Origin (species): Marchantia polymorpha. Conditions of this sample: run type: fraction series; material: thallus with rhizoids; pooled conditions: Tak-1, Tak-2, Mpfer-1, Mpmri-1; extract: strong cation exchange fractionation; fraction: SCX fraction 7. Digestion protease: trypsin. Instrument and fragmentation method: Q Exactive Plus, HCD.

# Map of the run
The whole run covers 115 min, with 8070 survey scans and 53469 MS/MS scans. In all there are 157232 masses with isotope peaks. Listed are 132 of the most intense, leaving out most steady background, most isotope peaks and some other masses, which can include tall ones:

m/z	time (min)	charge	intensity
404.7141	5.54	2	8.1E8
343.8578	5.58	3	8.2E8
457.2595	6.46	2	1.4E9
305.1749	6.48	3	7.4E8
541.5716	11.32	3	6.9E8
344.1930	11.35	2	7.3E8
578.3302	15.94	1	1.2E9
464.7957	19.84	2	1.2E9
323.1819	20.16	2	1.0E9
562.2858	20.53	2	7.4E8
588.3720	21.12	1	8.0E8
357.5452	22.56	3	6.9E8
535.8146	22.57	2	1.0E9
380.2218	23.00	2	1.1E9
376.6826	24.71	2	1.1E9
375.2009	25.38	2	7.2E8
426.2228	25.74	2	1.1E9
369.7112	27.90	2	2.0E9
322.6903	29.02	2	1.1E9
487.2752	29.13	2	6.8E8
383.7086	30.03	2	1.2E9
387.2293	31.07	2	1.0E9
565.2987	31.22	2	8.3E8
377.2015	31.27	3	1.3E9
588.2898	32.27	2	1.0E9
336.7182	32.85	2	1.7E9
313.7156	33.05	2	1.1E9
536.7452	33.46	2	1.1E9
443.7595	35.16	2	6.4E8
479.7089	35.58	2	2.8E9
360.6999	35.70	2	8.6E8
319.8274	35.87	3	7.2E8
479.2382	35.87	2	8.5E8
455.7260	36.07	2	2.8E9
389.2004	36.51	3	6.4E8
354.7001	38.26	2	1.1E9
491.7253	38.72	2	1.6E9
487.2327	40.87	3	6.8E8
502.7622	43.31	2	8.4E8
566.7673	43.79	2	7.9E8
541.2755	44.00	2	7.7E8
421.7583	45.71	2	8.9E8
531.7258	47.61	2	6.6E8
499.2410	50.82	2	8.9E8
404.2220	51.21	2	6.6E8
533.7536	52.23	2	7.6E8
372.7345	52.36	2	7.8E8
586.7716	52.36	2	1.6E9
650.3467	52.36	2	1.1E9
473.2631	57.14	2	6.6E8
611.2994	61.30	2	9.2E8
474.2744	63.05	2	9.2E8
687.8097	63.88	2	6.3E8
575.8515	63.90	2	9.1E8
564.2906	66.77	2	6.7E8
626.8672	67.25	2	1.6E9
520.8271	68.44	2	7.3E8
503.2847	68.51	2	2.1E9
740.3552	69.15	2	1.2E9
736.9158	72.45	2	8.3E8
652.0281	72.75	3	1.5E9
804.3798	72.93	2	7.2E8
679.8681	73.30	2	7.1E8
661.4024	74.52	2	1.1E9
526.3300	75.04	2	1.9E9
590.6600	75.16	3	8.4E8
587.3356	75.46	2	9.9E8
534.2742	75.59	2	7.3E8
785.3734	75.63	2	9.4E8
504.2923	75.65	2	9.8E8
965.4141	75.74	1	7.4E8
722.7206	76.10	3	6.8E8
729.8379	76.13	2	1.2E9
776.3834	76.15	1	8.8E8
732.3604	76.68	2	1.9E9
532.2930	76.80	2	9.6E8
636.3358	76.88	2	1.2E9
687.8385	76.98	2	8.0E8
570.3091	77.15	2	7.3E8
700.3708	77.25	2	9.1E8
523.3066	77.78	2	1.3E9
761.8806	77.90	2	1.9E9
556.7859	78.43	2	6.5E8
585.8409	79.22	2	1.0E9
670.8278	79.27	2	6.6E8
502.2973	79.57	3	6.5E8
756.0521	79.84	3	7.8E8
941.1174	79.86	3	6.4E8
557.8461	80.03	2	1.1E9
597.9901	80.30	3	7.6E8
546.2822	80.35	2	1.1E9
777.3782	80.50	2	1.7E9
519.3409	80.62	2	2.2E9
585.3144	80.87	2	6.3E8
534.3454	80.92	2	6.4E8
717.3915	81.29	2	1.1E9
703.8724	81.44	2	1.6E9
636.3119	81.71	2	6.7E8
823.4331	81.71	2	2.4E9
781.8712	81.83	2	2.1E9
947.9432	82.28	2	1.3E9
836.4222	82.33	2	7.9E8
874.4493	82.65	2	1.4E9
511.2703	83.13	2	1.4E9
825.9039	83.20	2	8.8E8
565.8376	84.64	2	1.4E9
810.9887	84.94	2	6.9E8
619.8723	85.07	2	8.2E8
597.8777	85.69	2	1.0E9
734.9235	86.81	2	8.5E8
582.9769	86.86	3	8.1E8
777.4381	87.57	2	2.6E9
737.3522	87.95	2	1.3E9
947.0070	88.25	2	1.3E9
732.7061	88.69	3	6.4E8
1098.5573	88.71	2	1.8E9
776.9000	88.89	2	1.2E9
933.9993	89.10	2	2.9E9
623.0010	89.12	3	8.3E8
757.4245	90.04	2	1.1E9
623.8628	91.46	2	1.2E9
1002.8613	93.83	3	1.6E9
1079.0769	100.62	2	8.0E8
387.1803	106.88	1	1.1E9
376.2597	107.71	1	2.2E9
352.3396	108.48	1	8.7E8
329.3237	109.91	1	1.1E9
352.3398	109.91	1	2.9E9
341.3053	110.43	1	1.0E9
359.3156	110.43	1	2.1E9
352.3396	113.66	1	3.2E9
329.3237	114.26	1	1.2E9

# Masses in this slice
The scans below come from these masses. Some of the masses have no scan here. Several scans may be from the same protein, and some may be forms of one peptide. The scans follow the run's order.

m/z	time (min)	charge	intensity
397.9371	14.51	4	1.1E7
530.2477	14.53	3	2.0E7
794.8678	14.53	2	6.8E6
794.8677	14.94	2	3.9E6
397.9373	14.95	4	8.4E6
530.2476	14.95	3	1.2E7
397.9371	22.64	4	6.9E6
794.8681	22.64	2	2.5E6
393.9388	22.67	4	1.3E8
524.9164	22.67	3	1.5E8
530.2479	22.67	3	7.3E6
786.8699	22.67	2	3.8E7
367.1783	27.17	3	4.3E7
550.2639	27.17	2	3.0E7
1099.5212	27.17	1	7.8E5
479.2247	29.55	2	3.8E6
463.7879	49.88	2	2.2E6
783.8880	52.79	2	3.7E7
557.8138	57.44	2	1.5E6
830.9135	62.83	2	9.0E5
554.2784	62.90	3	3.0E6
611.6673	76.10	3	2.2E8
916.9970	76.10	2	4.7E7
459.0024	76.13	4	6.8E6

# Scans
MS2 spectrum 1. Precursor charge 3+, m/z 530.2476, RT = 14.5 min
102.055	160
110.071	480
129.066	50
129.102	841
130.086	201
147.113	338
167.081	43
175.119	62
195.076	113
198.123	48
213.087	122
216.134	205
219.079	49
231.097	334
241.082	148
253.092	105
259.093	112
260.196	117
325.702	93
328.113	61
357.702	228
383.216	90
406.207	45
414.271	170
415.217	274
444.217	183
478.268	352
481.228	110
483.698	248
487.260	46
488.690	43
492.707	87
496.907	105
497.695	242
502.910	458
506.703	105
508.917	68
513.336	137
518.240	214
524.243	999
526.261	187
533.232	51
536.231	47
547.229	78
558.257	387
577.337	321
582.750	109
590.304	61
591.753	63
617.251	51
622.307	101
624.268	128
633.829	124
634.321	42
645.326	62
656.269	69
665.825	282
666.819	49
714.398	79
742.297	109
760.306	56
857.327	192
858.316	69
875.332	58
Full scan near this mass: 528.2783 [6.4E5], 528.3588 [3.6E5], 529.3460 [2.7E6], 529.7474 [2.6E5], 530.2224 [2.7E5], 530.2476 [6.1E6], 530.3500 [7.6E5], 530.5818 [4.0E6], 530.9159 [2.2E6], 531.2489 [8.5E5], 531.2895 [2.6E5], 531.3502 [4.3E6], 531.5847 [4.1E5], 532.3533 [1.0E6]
Identified fragments:
* 147.11 = y1 +K
* 260.20 = y2 +I
* 478.27 = y4 +AM[+15.9949]
* 577.34 = y5 +V
* 714.40 = y6 +H
* 357.70 = y6²⁺
* 415.22 = y7²⁺ +D
* 558.26 = y10²⁺ +GND
* 622.31 = y11²⁺ +K
* 665.83 = y12²⁺ +S
* 444.22 = y12³⁺
* 259.09 = b2 +EE
* 760.31 = b7
* 875.33 = b8 +D
* 506.70 = b9²⁺ +H
* 591.75 = b11²⁺ +VA
* 129.10 = y1-H2O
* 130.09 = y1-NH3
* 414.27 = y4-CH4SO
* 513.34 = y5-CH4SO
* 325.70 = y6-CH4SO²⁺
* 383.22 = y7-CH4SO²⁺
* 406.21 = y7-H2O²⁺
* 526.26 = y10-CH4SO²⁺
* 633.83 = y12-CH4SO²⁺
* 241.08 = b2-H2O
* 328.11 = b3-H2O
* 742.30 = b7-H2O
* 857.33 = b8-H2O
* 858.32 = b8-NH3
* 497.70 = b9-H2O²⁺
* 547.23 = b10-H2O²⁺
* 582.75 = b11-H2O²⁺
* 656.27 = b12-H2O²⁺
* 102.06 = a1
* 231.10 = a2
* 508.92 = precursor-CH4SO³⁺
* 524.24 = precursor-H2O³⁺
* 198.12 = int(SK-H2O)
* 216.13 = int(SK)
* 219.08 = int(AM[+15.9949])
* 253.09 = int(DH)
* 110.07 = immonium H
Matches:
* EESKGNDDHVAM[+15.9949]IK, probability 0.99

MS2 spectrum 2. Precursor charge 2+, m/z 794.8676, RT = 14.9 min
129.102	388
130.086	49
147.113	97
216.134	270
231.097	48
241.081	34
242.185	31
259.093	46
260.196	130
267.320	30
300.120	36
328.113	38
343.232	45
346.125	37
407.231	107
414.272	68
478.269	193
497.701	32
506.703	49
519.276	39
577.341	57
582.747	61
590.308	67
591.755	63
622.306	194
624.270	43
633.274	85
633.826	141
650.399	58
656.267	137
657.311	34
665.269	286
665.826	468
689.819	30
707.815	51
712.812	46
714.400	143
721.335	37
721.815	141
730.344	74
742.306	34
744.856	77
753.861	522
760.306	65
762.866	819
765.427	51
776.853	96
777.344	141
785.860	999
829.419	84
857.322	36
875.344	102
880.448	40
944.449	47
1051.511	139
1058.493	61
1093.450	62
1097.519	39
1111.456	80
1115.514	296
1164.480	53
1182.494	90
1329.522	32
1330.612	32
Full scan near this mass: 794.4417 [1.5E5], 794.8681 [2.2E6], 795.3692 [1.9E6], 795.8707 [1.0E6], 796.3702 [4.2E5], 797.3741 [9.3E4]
Same neutral mass as scan 1, at another charge and at about the same time. Shared peaks include scan 1's b11²⁺, y1, y2, y4, y5, y6, y11²⁺ and y12²⁺.
Identified fragments:
* 147.11 = y1 +K
* 260.20 = y2 +I
* 407.23 = y3 +M[+15.9949]
* 478.27 = y4 +A
* 577.34 = y5 +V
* 714.40 = y6 +H
* 829.42 = y7 +D
* 944.45 = y8 +D
* 1058.49 = y9 +N
* 1115.51 = y10 +G
* 622.31 = y11²⁺ +K
* 665.83 = y12²⁺ +S
* 730.34 = y13²⁺ +E
* 259.09 = b2 +EE
* 346.13 = b3 +S
* 760.31 = b7
* 875.34 = b8 +D
* 506.70 = b9²⁺ +H
* 1111.46 = b10 +V
* 1182.49 = b11 +A
* 591.76 = b11²⁺
* 1329.52 = b12 +M[+15.9949]
* 665.27 = b12²⁺
* 721.82 = b13²⁺ +I
* 129.10 = y1-H2O
* 130.09 = y1-NH3
* 242.19 = y2-H2O
* 343.23 = y3-CH4SO
* 414.27 = y4-CH4SO
* 650.40 = y6-CH4SO
* 765.43 = y7-CH4SO
* 880.45 = y8-CH4SO
* 1051.51 = y10-CH4SO
* 1097.52 = y10-H2O
* 590.31 = y11-CH4SO²⁺
* 633.83 = y12-CH4SO²⁺
* 657.31 = y12-NH3²⁺
* 721.34 = y13-H2O²⁺
* 241.08 = b2-H2O
* 328.11 = b3-H2O
* 742.31 = b7-H2O
* 857.32 = b8-H2O
* 497.70 = b9-H2O²⁺
* 1093.45 = b10-H2O
* 1164.48 = b11-H2O
* 582.75 = b11-H2O²⁺
* 656.27 = b12-H2O²⁺
* 712.81 = b13-H2O²⁺
* 231.10 = a2
* 762.87 = precursor-CH4SO²⁺
* 785.86 = precursor-H2O²⁺
* 216.13 = int(SK)
Matches:
* EESKGNDDHVAM[+15.9949]IK, probability 0.99

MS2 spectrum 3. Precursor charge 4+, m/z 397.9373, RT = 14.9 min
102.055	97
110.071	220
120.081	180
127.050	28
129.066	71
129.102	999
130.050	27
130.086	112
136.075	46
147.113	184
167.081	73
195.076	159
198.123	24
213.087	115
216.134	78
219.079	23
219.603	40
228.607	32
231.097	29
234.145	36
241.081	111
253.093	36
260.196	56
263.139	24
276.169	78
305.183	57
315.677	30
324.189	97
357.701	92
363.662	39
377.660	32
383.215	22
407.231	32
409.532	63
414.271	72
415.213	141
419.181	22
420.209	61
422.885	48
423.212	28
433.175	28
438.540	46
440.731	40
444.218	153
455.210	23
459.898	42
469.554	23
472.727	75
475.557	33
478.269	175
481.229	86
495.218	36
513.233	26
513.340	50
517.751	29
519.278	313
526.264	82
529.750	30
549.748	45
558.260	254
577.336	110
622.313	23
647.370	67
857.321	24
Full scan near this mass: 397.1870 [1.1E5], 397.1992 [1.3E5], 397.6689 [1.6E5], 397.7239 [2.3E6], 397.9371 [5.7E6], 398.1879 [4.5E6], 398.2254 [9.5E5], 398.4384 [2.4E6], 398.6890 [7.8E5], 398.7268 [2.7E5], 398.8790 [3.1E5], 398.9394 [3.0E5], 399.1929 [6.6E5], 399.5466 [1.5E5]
The same neutral mass as scan 2, at another charge and at about the same time. Recurring here: scan 2's y1, y2, y3, y4, y5 and y11²⁺.
Identified fragments:
* 147.11 = y1 +K
* 260.20 = y2 +I
* 407.23 = y3 +M[+15.9949]
* 478.27 = y4 +A
* 577.34 = y5 +V
* 357.70 = y6²⁺ +H
* 415.21 = y7²⁺ +D
* 472.73 = y8²⁺ +D
* 529.75 = y9²⁺ +N
* 558.26 = y10²⁺ +G
* 622.31 = y11²⁺ +K
* 444.22 = y12³⁺ +S
* 129.10 = y1-H2O
* 130.09 = y1-NH3
* 414.27 = y4-CH4SO
* 513.34 = y5-CH4SO
* 383.22 = y7-CH4SO²⁺
* 440.73 = y8-CH4SO²⁺
* 526.26 = y10-CH4SO²⁺
* 549.75 = y10-NH3²⁺
* 241.08 = b2-H2O
* 228.61 = b4-H2O²⁺
* 513.23 = b5-H2O
* 857.32 = b8-H2O
* 102.06 = a1
* 231.10 = a2
* 110.07 = immonium H
Matches:
* EESKGNDDHVAM[+15.9949]IK, probability 0.99

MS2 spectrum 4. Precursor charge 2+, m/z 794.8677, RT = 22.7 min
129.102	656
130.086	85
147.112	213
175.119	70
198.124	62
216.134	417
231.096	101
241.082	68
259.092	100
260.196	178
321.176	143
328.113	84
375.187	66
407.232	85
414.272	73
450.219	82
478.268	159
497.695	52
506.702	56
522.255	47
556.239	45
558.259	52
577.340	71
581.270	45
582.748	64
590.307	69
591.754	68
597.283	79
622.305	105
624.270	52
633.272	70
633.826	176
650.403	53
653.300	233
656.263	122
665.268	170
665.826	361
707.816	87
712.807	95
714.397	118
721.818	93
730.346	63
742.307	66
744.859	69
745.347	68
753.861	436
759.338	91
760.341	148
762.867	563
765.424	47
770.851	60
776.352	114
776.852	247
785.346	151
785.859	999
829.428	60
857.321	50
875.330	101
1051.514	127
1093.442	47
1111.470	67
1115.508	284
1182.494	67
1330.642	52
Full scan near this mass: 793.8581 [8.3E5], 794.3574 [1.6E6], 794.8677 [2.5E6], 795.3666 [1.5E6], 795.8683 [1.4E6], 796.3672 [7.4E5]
The same neutral mass as scan 1, in a different charge state, but 8 min later. Recurring here: that scan's y1, y2, y4, y5, y6, y10²⁺, y11²⁺ and y12²⁺.
Identified fragments:
* 147.11 = y1 +K
* 260.20 = y2 +I
* 407.23 = y3 +M[+15.9949]
* 478.27 = y4 +A
* 577.34 = y5 +V
* 714.40 = y6 +H
* 829.43 = y7 +D
* 1115.51 = y10 +GND
* 558.26 = y10²⁺
* 622.31 = y11²⁺ +K
* 1330.64 = y12 +S
* 665.83 = y12²⁺
* 730.35 = y13²⁺ +E
* 259.09 = b2 +EE
* 875.33 = b8
* 506.70 = b9²⁺ +H
* 1111.47 = b10 +V
* 556.24 = b10²⁺
* 1182.49 = b11 +A
* 591.75 = b11²⁺
* 665.27 = b12²⁺ +M[+15.9949]
* 721.82 = b13²⁺ +I
* 129.10 = y1-H2O
* 130.09 = y1-NH3
* 414.27 = y4-CH4SO
* 765.42 = y7-CH4SO
* 1051.51 = y10-CH4SO
* 590.31 = y11-CH4SO²⁺
* 633.83 = y12-CH4SO²⁺
* 241.08 = b2-H2O
* 328.11 = b3-H2O
* 742.31 = b7-H2O
* 857.32 = b8-H2O
* 497.70 = b9-H2O²⁺
* 1093.44 = b10-H2O
* 582.75 = b11-H2O²⁺
* 656.26 = b12-H2O²⁺
* 712.81 = b13-H2O²⁺
* 231.10 = a2
* 762.87 = precursor-CH4SO²⁺
* 785.86 = precursor-H2O²⁺
* 198.12 = int(SK-H2O)
* 216.13 = int(SK)
Matches:
* EESKGNDDHVAM[+15.9949]IK, probability 0.99

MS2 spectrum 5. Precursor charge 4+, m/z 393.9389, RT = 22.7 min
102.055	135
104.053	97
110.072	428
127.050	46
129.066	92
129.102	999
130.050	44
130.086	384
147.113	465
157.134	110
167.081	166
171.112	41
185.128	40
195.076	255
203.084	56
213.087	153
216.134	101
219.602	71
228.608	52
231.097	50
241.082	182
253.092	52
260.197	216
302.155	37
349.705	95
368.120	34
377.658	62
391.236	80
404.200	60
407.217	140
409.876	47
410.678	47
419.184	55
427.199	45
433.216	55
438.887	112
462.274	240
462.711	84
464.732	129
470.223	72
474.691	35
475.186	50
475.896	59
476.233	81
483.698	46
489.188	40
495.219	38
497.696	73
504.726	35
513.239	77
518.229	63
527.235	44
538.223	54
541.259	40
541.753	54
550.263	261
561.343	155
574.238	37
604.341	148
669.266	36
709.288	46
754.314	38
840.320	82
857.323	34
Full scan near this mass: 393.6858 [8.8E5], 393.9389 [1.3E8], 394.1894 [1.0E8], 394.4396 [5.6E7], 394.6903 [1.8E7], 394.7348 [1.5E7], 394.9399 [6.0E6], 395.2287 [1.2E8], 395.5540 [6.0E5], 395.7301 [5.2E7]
Against scan 3, this peptide measures about 15.99 Da lighter. Recurring here: scan 3's y1 and y2. Shifted by that mass, divided by the ion's charge: that scan's y3 to 391.24, y4 to 462.27, y5 to 561.34, y6²⁺ to 349.71, y7²⁺ to 407.22.
Identified fragments:
* 147.11 = y1 +K
* 260.20 = y2 +I
* 391.24 = y3 +M
* 462.27 = y4 +A
* 561.34 = y5 +V
* 349.71 = y6²⁺ +H
* 407.22 = y7²⁺ +D
* 464.73 = y8²⁺ +D
* 550.26 = y10²⁺ +GN
* 409.88 = y11³⁺ +K
* 438.89 = y12³⁺ +S
* 129.10 = y1-H2O
* 130.09 = y1-NH3
* 541.26 = y10-H2O²⁺
* 541.75 = y10-NH3²⁺
* 241.08 = b2-H2O
* 228.61 = b4-H2O²⁺
* 857.32 = b8-H2O
* 497.70 = b9-H2O²⁺
* 102.06 = a1
* 231.10 = a2
* 171.11 = int(VA)
* 203.08 = int(AM)
* 216.13 = int(SK)
* 253.09 = int(DH)
* 302.16 = int(VAM)
* 368.12 = int(DDH)
* 104.05 = immonium M
* 110.07 = immonium H
Matches:
* EESKGNDDHVAMIK, probability 0.99

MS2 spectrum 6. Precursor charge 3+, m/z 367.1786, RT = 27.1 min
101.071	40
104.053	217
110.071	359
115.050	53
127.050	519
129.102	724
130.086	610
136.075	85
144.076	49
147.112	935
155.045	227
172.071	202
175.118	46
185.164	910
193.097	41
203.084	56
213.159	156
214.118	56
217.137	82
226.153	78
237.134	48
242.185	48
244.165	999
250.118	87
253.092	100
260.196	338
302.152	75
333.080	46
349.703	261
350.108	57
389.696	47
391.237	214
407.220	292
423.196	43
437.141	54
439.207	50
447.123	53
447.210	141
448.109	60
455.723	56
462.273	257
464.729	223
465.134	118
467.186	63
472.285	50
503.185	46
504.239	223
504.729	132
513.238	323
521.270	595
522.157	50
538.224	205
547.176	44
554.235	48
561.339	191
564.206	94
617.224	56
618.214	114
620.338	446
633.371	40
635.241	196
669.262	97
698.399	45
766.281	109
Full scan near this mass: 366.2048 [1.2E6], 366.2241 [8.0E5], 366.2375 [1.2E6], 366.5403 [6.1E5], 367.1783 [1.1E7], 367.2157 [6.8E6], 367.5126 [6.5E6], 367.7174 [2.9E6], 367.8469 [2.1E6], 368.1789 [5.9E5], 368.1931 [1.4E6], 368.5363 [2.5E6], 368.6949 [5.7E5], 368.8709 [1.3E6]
Compared with scan 5, the neutral mass is about 473.21 Da lighter. The peaks in common include that scan's y1, y2, y3, y4, y5, y6²⁺, y7²⁺ and y8²⁺.
Identified fragments:
* 147.11 = y1 +K
* 260.20 = y2 +I
* 391.24 = y3 +M
* 462.27 = y4 +A
* 561.34 = y5 +V
* 698.40 = y6 +H
* 349.70 = y6²⁺
* 407.22 = y7²⁺ +D
* 464.73 = y8²⁺ +D
* 172.07 = b2 +GN
* 129.10 = y1-H2O
* 130.09 = y1-NH3
* 242.19 = y2-H2O
* 455.72 = y8-H2O²⁺
* 513.24 = y9-NH3²⁺
* 155.05 = b2-NH3
* 522.16 = b5-NH3
* 144.08 = a2
* 302.15 = int(VAM)
* 423.20 = int(DHVA)
* 439.21 = int(HVAM)
* 467.19 = int(DDHV)
* 104.05 = immonium M
* 110.07 = immonium H
Matches:
* GNDDHVAMIK, probability 0.99

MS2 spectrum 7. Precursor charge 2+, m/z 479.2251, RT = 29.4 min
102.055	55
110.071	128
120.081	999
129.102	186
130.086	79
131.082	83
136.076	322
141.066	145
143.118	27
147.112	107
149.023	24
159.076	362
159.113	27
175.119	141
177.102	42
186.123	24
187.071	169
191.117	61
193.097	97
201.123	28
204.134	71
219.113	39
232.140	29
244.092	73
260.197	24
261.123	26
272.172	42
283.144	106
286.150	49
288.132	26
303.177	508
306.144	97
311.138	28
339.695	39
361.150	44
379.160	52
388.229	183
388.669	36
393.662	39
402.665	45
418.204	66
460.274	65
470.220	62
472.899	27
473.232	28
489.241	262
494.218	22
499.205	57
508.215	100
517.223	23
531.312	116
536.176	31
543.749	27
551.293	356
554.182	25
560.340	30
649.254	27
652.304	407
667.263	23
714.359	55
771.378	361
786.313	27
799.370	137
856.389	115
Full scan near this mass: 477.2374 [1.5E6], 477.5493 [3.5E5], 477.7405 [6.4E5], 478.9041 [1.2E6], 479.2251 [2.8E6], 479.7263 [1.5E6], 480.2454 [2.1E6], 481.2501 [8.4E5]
Identified fragments:
* 175.12 = y1 +R
* 303.18 = y2 +Q
* 418.20 = y3 +D
* 489.24 = y4 +A
* 652.30 = y5 +Y
* 799.37 = y6 +F
* 856.39 = y7 +G
* 159.08 = b2 +TG
* 306.14 = b3 +F
* 286.15 = y2-NH3
* 141.07 = b2-H2O
* 288.13 = b3-H2O
* 131.08 = a2
* 470.22 = precursor-H2O²⁺
* 187.07 = int(AD)
* 244.09 = int(DQ)
* 283.14 = int(FY-CO)
* 311.14 = int(FY)
* 120.08 = immonium F
* 136.08 = immonium Y
Matches:
* TGFYADQR, probability 0.99

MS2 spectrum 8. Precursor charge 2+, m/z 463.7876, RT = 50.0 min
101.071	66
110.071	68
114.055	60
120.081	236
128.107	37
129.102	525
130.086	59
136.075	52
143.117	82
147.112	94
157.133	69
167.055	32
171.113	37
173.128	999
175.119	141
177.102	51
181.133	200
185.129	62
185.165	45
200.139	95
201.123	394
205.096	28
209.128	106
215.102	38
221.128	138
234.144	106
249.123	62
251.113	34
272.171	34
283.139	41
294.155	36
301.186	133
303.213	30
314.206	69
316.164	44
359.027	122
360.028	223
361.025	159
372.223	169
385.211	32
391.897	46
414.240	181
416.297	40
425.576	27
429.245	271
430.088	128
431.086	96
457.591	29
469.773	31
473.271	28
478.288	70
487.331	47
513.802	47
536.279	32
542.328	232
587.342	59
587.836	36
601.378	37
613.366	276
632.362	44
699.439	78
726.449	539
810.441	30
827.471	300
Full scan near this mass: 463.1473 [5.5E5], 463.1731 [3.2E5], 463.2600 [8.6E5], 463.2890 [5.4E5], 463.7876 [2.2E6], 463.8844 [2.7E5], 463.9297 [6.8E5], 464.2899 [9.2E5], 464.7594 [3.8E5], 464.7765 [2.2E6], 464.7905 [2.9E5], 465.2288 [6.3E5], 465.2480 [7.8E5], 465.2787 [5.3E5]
Identified fragments:
* 147.11 = y1 +K
* 372.22 = y4 +PGA
* 429.25 = y5 +G
* 542.33 = y6 +I
* 613.37 = y7 +A
* 726.45 = y8 +L
* 201.12 = b2 +TV
* 314.21 = b3 +L
* 129.10 = y1-H2O
* 130.09 = y1-NH3
* 200.14 = y2-H2O
* 173.13 = a2
* 143.12 = int(IG-CO)
* 157.13 = int(LA-CO)
* 171.11 = int(IG)
* 185.13 = int(LA)
* 283.14 = int(GPGA)
Matches:
* TVLAIGPGAK, probability 0.99

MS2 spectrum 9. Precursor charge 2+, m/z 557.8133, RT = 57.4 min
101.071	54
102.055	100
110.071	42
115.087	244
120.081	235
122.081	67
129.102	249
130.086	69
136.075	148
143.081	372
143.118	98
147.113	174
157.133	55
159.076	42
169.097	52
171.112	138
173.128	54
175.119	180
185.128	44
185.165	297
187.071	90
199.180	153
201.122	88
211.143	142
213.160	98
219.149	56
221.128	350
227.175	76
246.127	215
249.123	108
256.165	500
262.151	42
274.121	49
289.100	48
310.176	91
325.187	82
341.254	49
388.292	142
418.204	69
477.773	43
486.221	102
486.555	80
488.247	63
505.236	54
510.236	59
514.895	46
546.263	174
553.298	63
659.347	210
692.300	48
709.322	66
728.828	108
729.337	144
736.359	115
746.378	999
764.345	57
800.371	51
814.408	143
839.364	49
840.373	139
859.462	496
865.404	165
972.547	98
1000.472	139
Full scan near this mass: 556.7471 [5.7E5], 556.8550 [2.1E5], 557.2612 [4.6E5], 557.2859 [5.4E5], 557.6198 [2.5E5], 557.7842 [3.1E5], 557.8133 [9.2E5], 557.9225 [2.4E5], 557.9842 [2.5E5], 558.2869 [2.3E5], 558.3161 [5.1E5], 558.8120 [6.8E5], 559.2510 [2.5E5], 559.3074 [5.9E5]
Identified fragments:
* 175.12 = y1 +R
* 418.20 = y3 +NE
* 546.26 = y4 +Q
* 659.35 = y5 +L
* 746.38 = y6 +S
* 859.46 = y7 +L
* 972.55 = y8 +L
* 143.08 = b2 +AA
* 256.17 = b3 +L
* 477.77 = y8-H2O²⁺
* 115.09 = a2
* 101.07 = immonium Q
* 102.06 = immonium E
Matches:
* AALLSLQNER, probability 0.99

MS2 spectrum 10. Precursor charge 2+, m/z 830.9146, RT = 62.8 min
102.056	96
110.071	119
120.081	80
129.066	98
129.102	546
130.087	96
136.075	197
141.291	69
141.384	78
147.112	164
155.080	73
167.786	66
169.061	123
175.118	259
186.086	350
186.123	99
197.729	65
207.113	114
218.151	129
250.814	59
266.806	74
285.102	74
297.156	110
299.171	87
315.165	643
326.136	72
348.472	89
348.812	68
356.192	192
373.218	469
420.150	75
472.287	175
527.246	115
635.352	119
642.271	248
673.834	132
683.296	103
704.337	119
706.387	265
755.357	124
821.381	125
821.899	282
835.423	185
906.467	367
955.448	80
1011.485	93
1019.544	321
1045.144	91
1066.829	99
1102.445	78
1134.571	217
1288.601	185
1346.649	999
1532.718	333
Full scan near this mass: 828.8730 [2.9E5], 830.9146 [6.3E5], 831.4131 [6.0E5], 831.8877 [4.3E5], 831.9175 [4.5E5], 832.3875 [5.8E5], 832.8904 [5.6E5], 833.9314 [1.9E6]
Identified fragments:
* 175.12 = y1 +R
* 373.22 = y3 +PT
* 472.29 = y4 +V
* 635.35 = y5 +Y
* 706.39 = y6 +A
* 835.42 = y7 +E
* 906.47 = y8 +A
* 1019.54 = y9 +I
* 1134.57 = y10 +D
* 1346.65 = y12 +PD
* 673.83 = y12²⁺
* 1532.72 = y14 +GE
* 186.12 = b2 +KG
* 315.17 = b3 +E
* 527.25 = b5 +PD
* 642.27 = b6 +D
* 755.36 = b7 +I
* 955.45 = b9 +AE
* 1288.60 = b12 +AYV
* 356.19 = y3-NH3
* 297.16 = b3-H2O
* 821.90 = precursor-H2O²⁺
* 102.06 = immonium E
* 136.08 = immonium Y
Matches:
* KGEPDDIAEAYVPTR, probability 0.99

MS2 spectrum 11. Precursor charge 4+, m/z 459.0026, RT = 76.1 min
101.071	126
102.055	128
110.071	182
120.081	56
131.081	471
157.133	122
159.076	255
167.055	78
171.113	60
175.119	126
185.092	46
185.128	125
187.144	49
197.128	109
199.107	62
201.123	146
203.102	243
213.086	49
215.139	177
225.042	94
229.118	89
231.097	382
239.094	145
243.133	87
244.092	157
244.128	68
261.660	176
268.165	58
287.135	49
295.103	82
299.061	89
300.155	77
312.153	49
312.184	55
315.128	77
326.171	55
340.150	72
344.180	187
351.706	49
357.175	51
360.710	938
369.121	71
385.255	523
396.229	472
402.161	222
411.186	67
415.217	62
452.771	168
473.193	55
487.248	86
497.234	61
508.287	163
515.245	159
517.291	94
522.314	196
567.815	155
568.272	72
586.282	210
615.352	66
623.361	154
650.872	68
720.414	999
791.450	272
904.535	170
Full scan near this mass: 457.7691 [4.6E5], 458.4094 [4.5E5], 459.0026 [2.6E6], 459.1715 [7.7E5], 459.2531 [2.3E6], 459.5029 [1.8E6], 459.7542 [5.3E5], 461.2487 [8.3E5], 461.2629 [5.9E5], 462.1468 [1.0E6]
Identified fragments:
* 175.12 = y1 +R
* 385.26 = y3 +PI
* 522.31 = y4 +H
* 261.66 = y4²⁺
* 623.36 = y5 +T
* 312.18 = y5²⁺
* 720.41 = y6 +P
* 360.71 = y6²⁺
* 791.45 = y7 +A
* 396.23 = y7²⁺
* 904.54 = y8 +L
* 452.77 = y8²⁺
* 517.29 = y9²⁺ +E
* 567.82 = y10²⁺ +T
* 159.08 = b2 +SA
* 287.14 = b3 +Q
* 402.16 = b4 +D
* 515.25 = b5 +I
* 586.28 = b6 +A
* 351.71 = y6-H2O²⁺
* 508.29 = y9-H2O²⁺
* 615.35 = y11-H2O²⁺
* 650.87 = y12-H2O²⁺
* 497.23 = b5-H2O
* 568.27 = b6-H2O
* 131.08 = a2
* 487.25 = a5
* 157.13 = int(IA-CO)
* 171.11 = int(PT-CO)
* 185.13 = int(IA)
* 187.14 = int(LT-CO)
* 197.13 = int(LT-H2O)
* 199.11 = int(PT)
* 201.12 = int(DI-CO)
* 203.10 = int(TE-CO)
* 213.09 = int(TE-H2O)
* 215.14 = int(LT)
* 229.12 = int(DI)
* 231.10 = int(TE)
* 243.13 = int(EL)
* 244.09 = int(QD)
* 300.16 = int(DIA)
* 315.13 = int(AQD)
* 326.17 = int(LTE-H2O)
* 344.18 = int(LTE)
* 357.18 = int(QDI)
* 415.22 = int(ALTE)
* 101.07 = immonium Q
* 102.06 = immonium E
* 110.07 = immonium H
Matches:
* SAQDIALTELAPTHPIR, probability 0.99

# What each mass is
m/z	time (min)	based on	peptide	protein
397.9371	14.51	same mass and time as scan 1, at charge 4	EESKGNDDHVAM[+15.9949]IK	14-3-3 domain-containing protein (A0A176VJA6)
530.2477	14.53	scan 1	EESKGNDDHVAM[+15.9949]IK	14-3-3 domain-containing protein (A0A176VJA6)
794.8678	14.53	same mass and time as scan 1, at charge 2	EESKGNDDHVAM[+15.9949]IK	14-3-3 domain-containing protein (A0A176VJA6)
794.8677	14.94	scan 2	EESKGNDDHVAM[+15.9949]IK	14-3-3 domain-containing protein (A0A176VJA6)
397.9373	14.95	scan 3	EESKGNDDHVAM[+15.9949]IK	14-3-3 domain-containing protein (A0A176VJA6)
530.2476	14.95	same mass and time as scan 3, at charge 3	EESKGNDDHVAM[+15.9949]IK	14-3-3 domain-containing protein (A0A176VJA6)
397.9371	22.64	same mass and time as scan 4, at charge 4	EESKGNDDHVAM[+15.9949]IK	14-3-3 domain-containing protein (A0A176VJA6)
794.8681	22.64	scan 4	EESKGNDDHVAM[+15.9949]IK	14-3-3 domain-containing protein (A0A176VJA6)
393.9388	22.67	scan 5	EESKGNDDHVAMIK	14-3-3 domain-containing protein (A0A176VJA6)
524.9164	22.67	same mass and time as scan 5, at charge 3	EESKGNDDHVAMIK	14-3-3 domain-containing protein (A0A176VJA6)
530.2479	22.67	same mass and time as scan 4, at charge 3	EESKGNDDHVAM[+15.9949]IK	14-3-3 domain-containing protein (A0A176VJA6)
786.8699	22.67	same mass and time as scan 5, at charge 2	EESKGNDDHVAMIK	14-3-3 domain-containing protein (A0A176VJA6)
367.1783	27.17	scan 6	GNDDHVAMIK	14-3-3 domain-containing protein (A0A176VJA6)
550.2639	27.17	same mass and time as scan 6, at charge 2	GNDDHVAMIK	14-3-3 domain-containing protein (A0A176VJA6)
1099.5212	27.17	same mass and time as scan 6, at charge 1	GNDDHVAMIK	14-3-3 domain-containing protein (A0A176VJA6)
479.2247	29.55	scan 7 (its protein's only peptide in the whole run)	TGFYADQR	PUA domain-containing protein (A0A176WIG0) (rests on one peptide)
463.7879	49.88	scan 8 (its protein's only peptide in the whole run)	TVLAIGPGAK	peptidyl-tRNA hydrolase (A0A176VKS0) (rests on one peptide)
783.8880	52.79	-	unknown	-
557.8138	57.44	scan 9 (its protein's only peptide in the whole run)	AALLSLQNER	Uncharacterized protein (A0A176W2G1) (rests on one peptide)
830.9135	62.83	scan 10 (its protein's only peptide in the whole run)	KGEPDDIAEAYVPTR	Lon N-terminal domain-containing protein (A0AAF6AZ58) (rests on one peptide)
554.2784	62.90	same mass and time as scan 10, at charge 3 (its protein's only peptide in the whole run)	KGEPDDIAEAYVPTR	Lon N-terminal domain-containing protein (A0AAF6AZ58) (rests on one peptide)
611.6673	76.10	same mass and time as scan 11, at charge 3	SAQDIALTELAPTHPIR	14-3-3 domain-containing protein (A0A176VJA6)
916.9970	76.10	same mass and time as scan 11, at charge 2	SAQDIALTELAPTHPIR	14-3-3 domain-containing protein (A0A176VJA6)
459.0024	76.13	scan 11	SAQDIALTELAPTHPIR	14-3-3 domain-containing protein (A0A176VJA6)

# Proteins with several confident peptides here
- Scans 1, 2, 3, 4, 5, 6 and 11: 3 peptides of 14-3-3 domain-containing protein (AXG93_1130s1190, A0A176VJA6). These scans cover residues 76-89 and 160-176 of its 260 residues.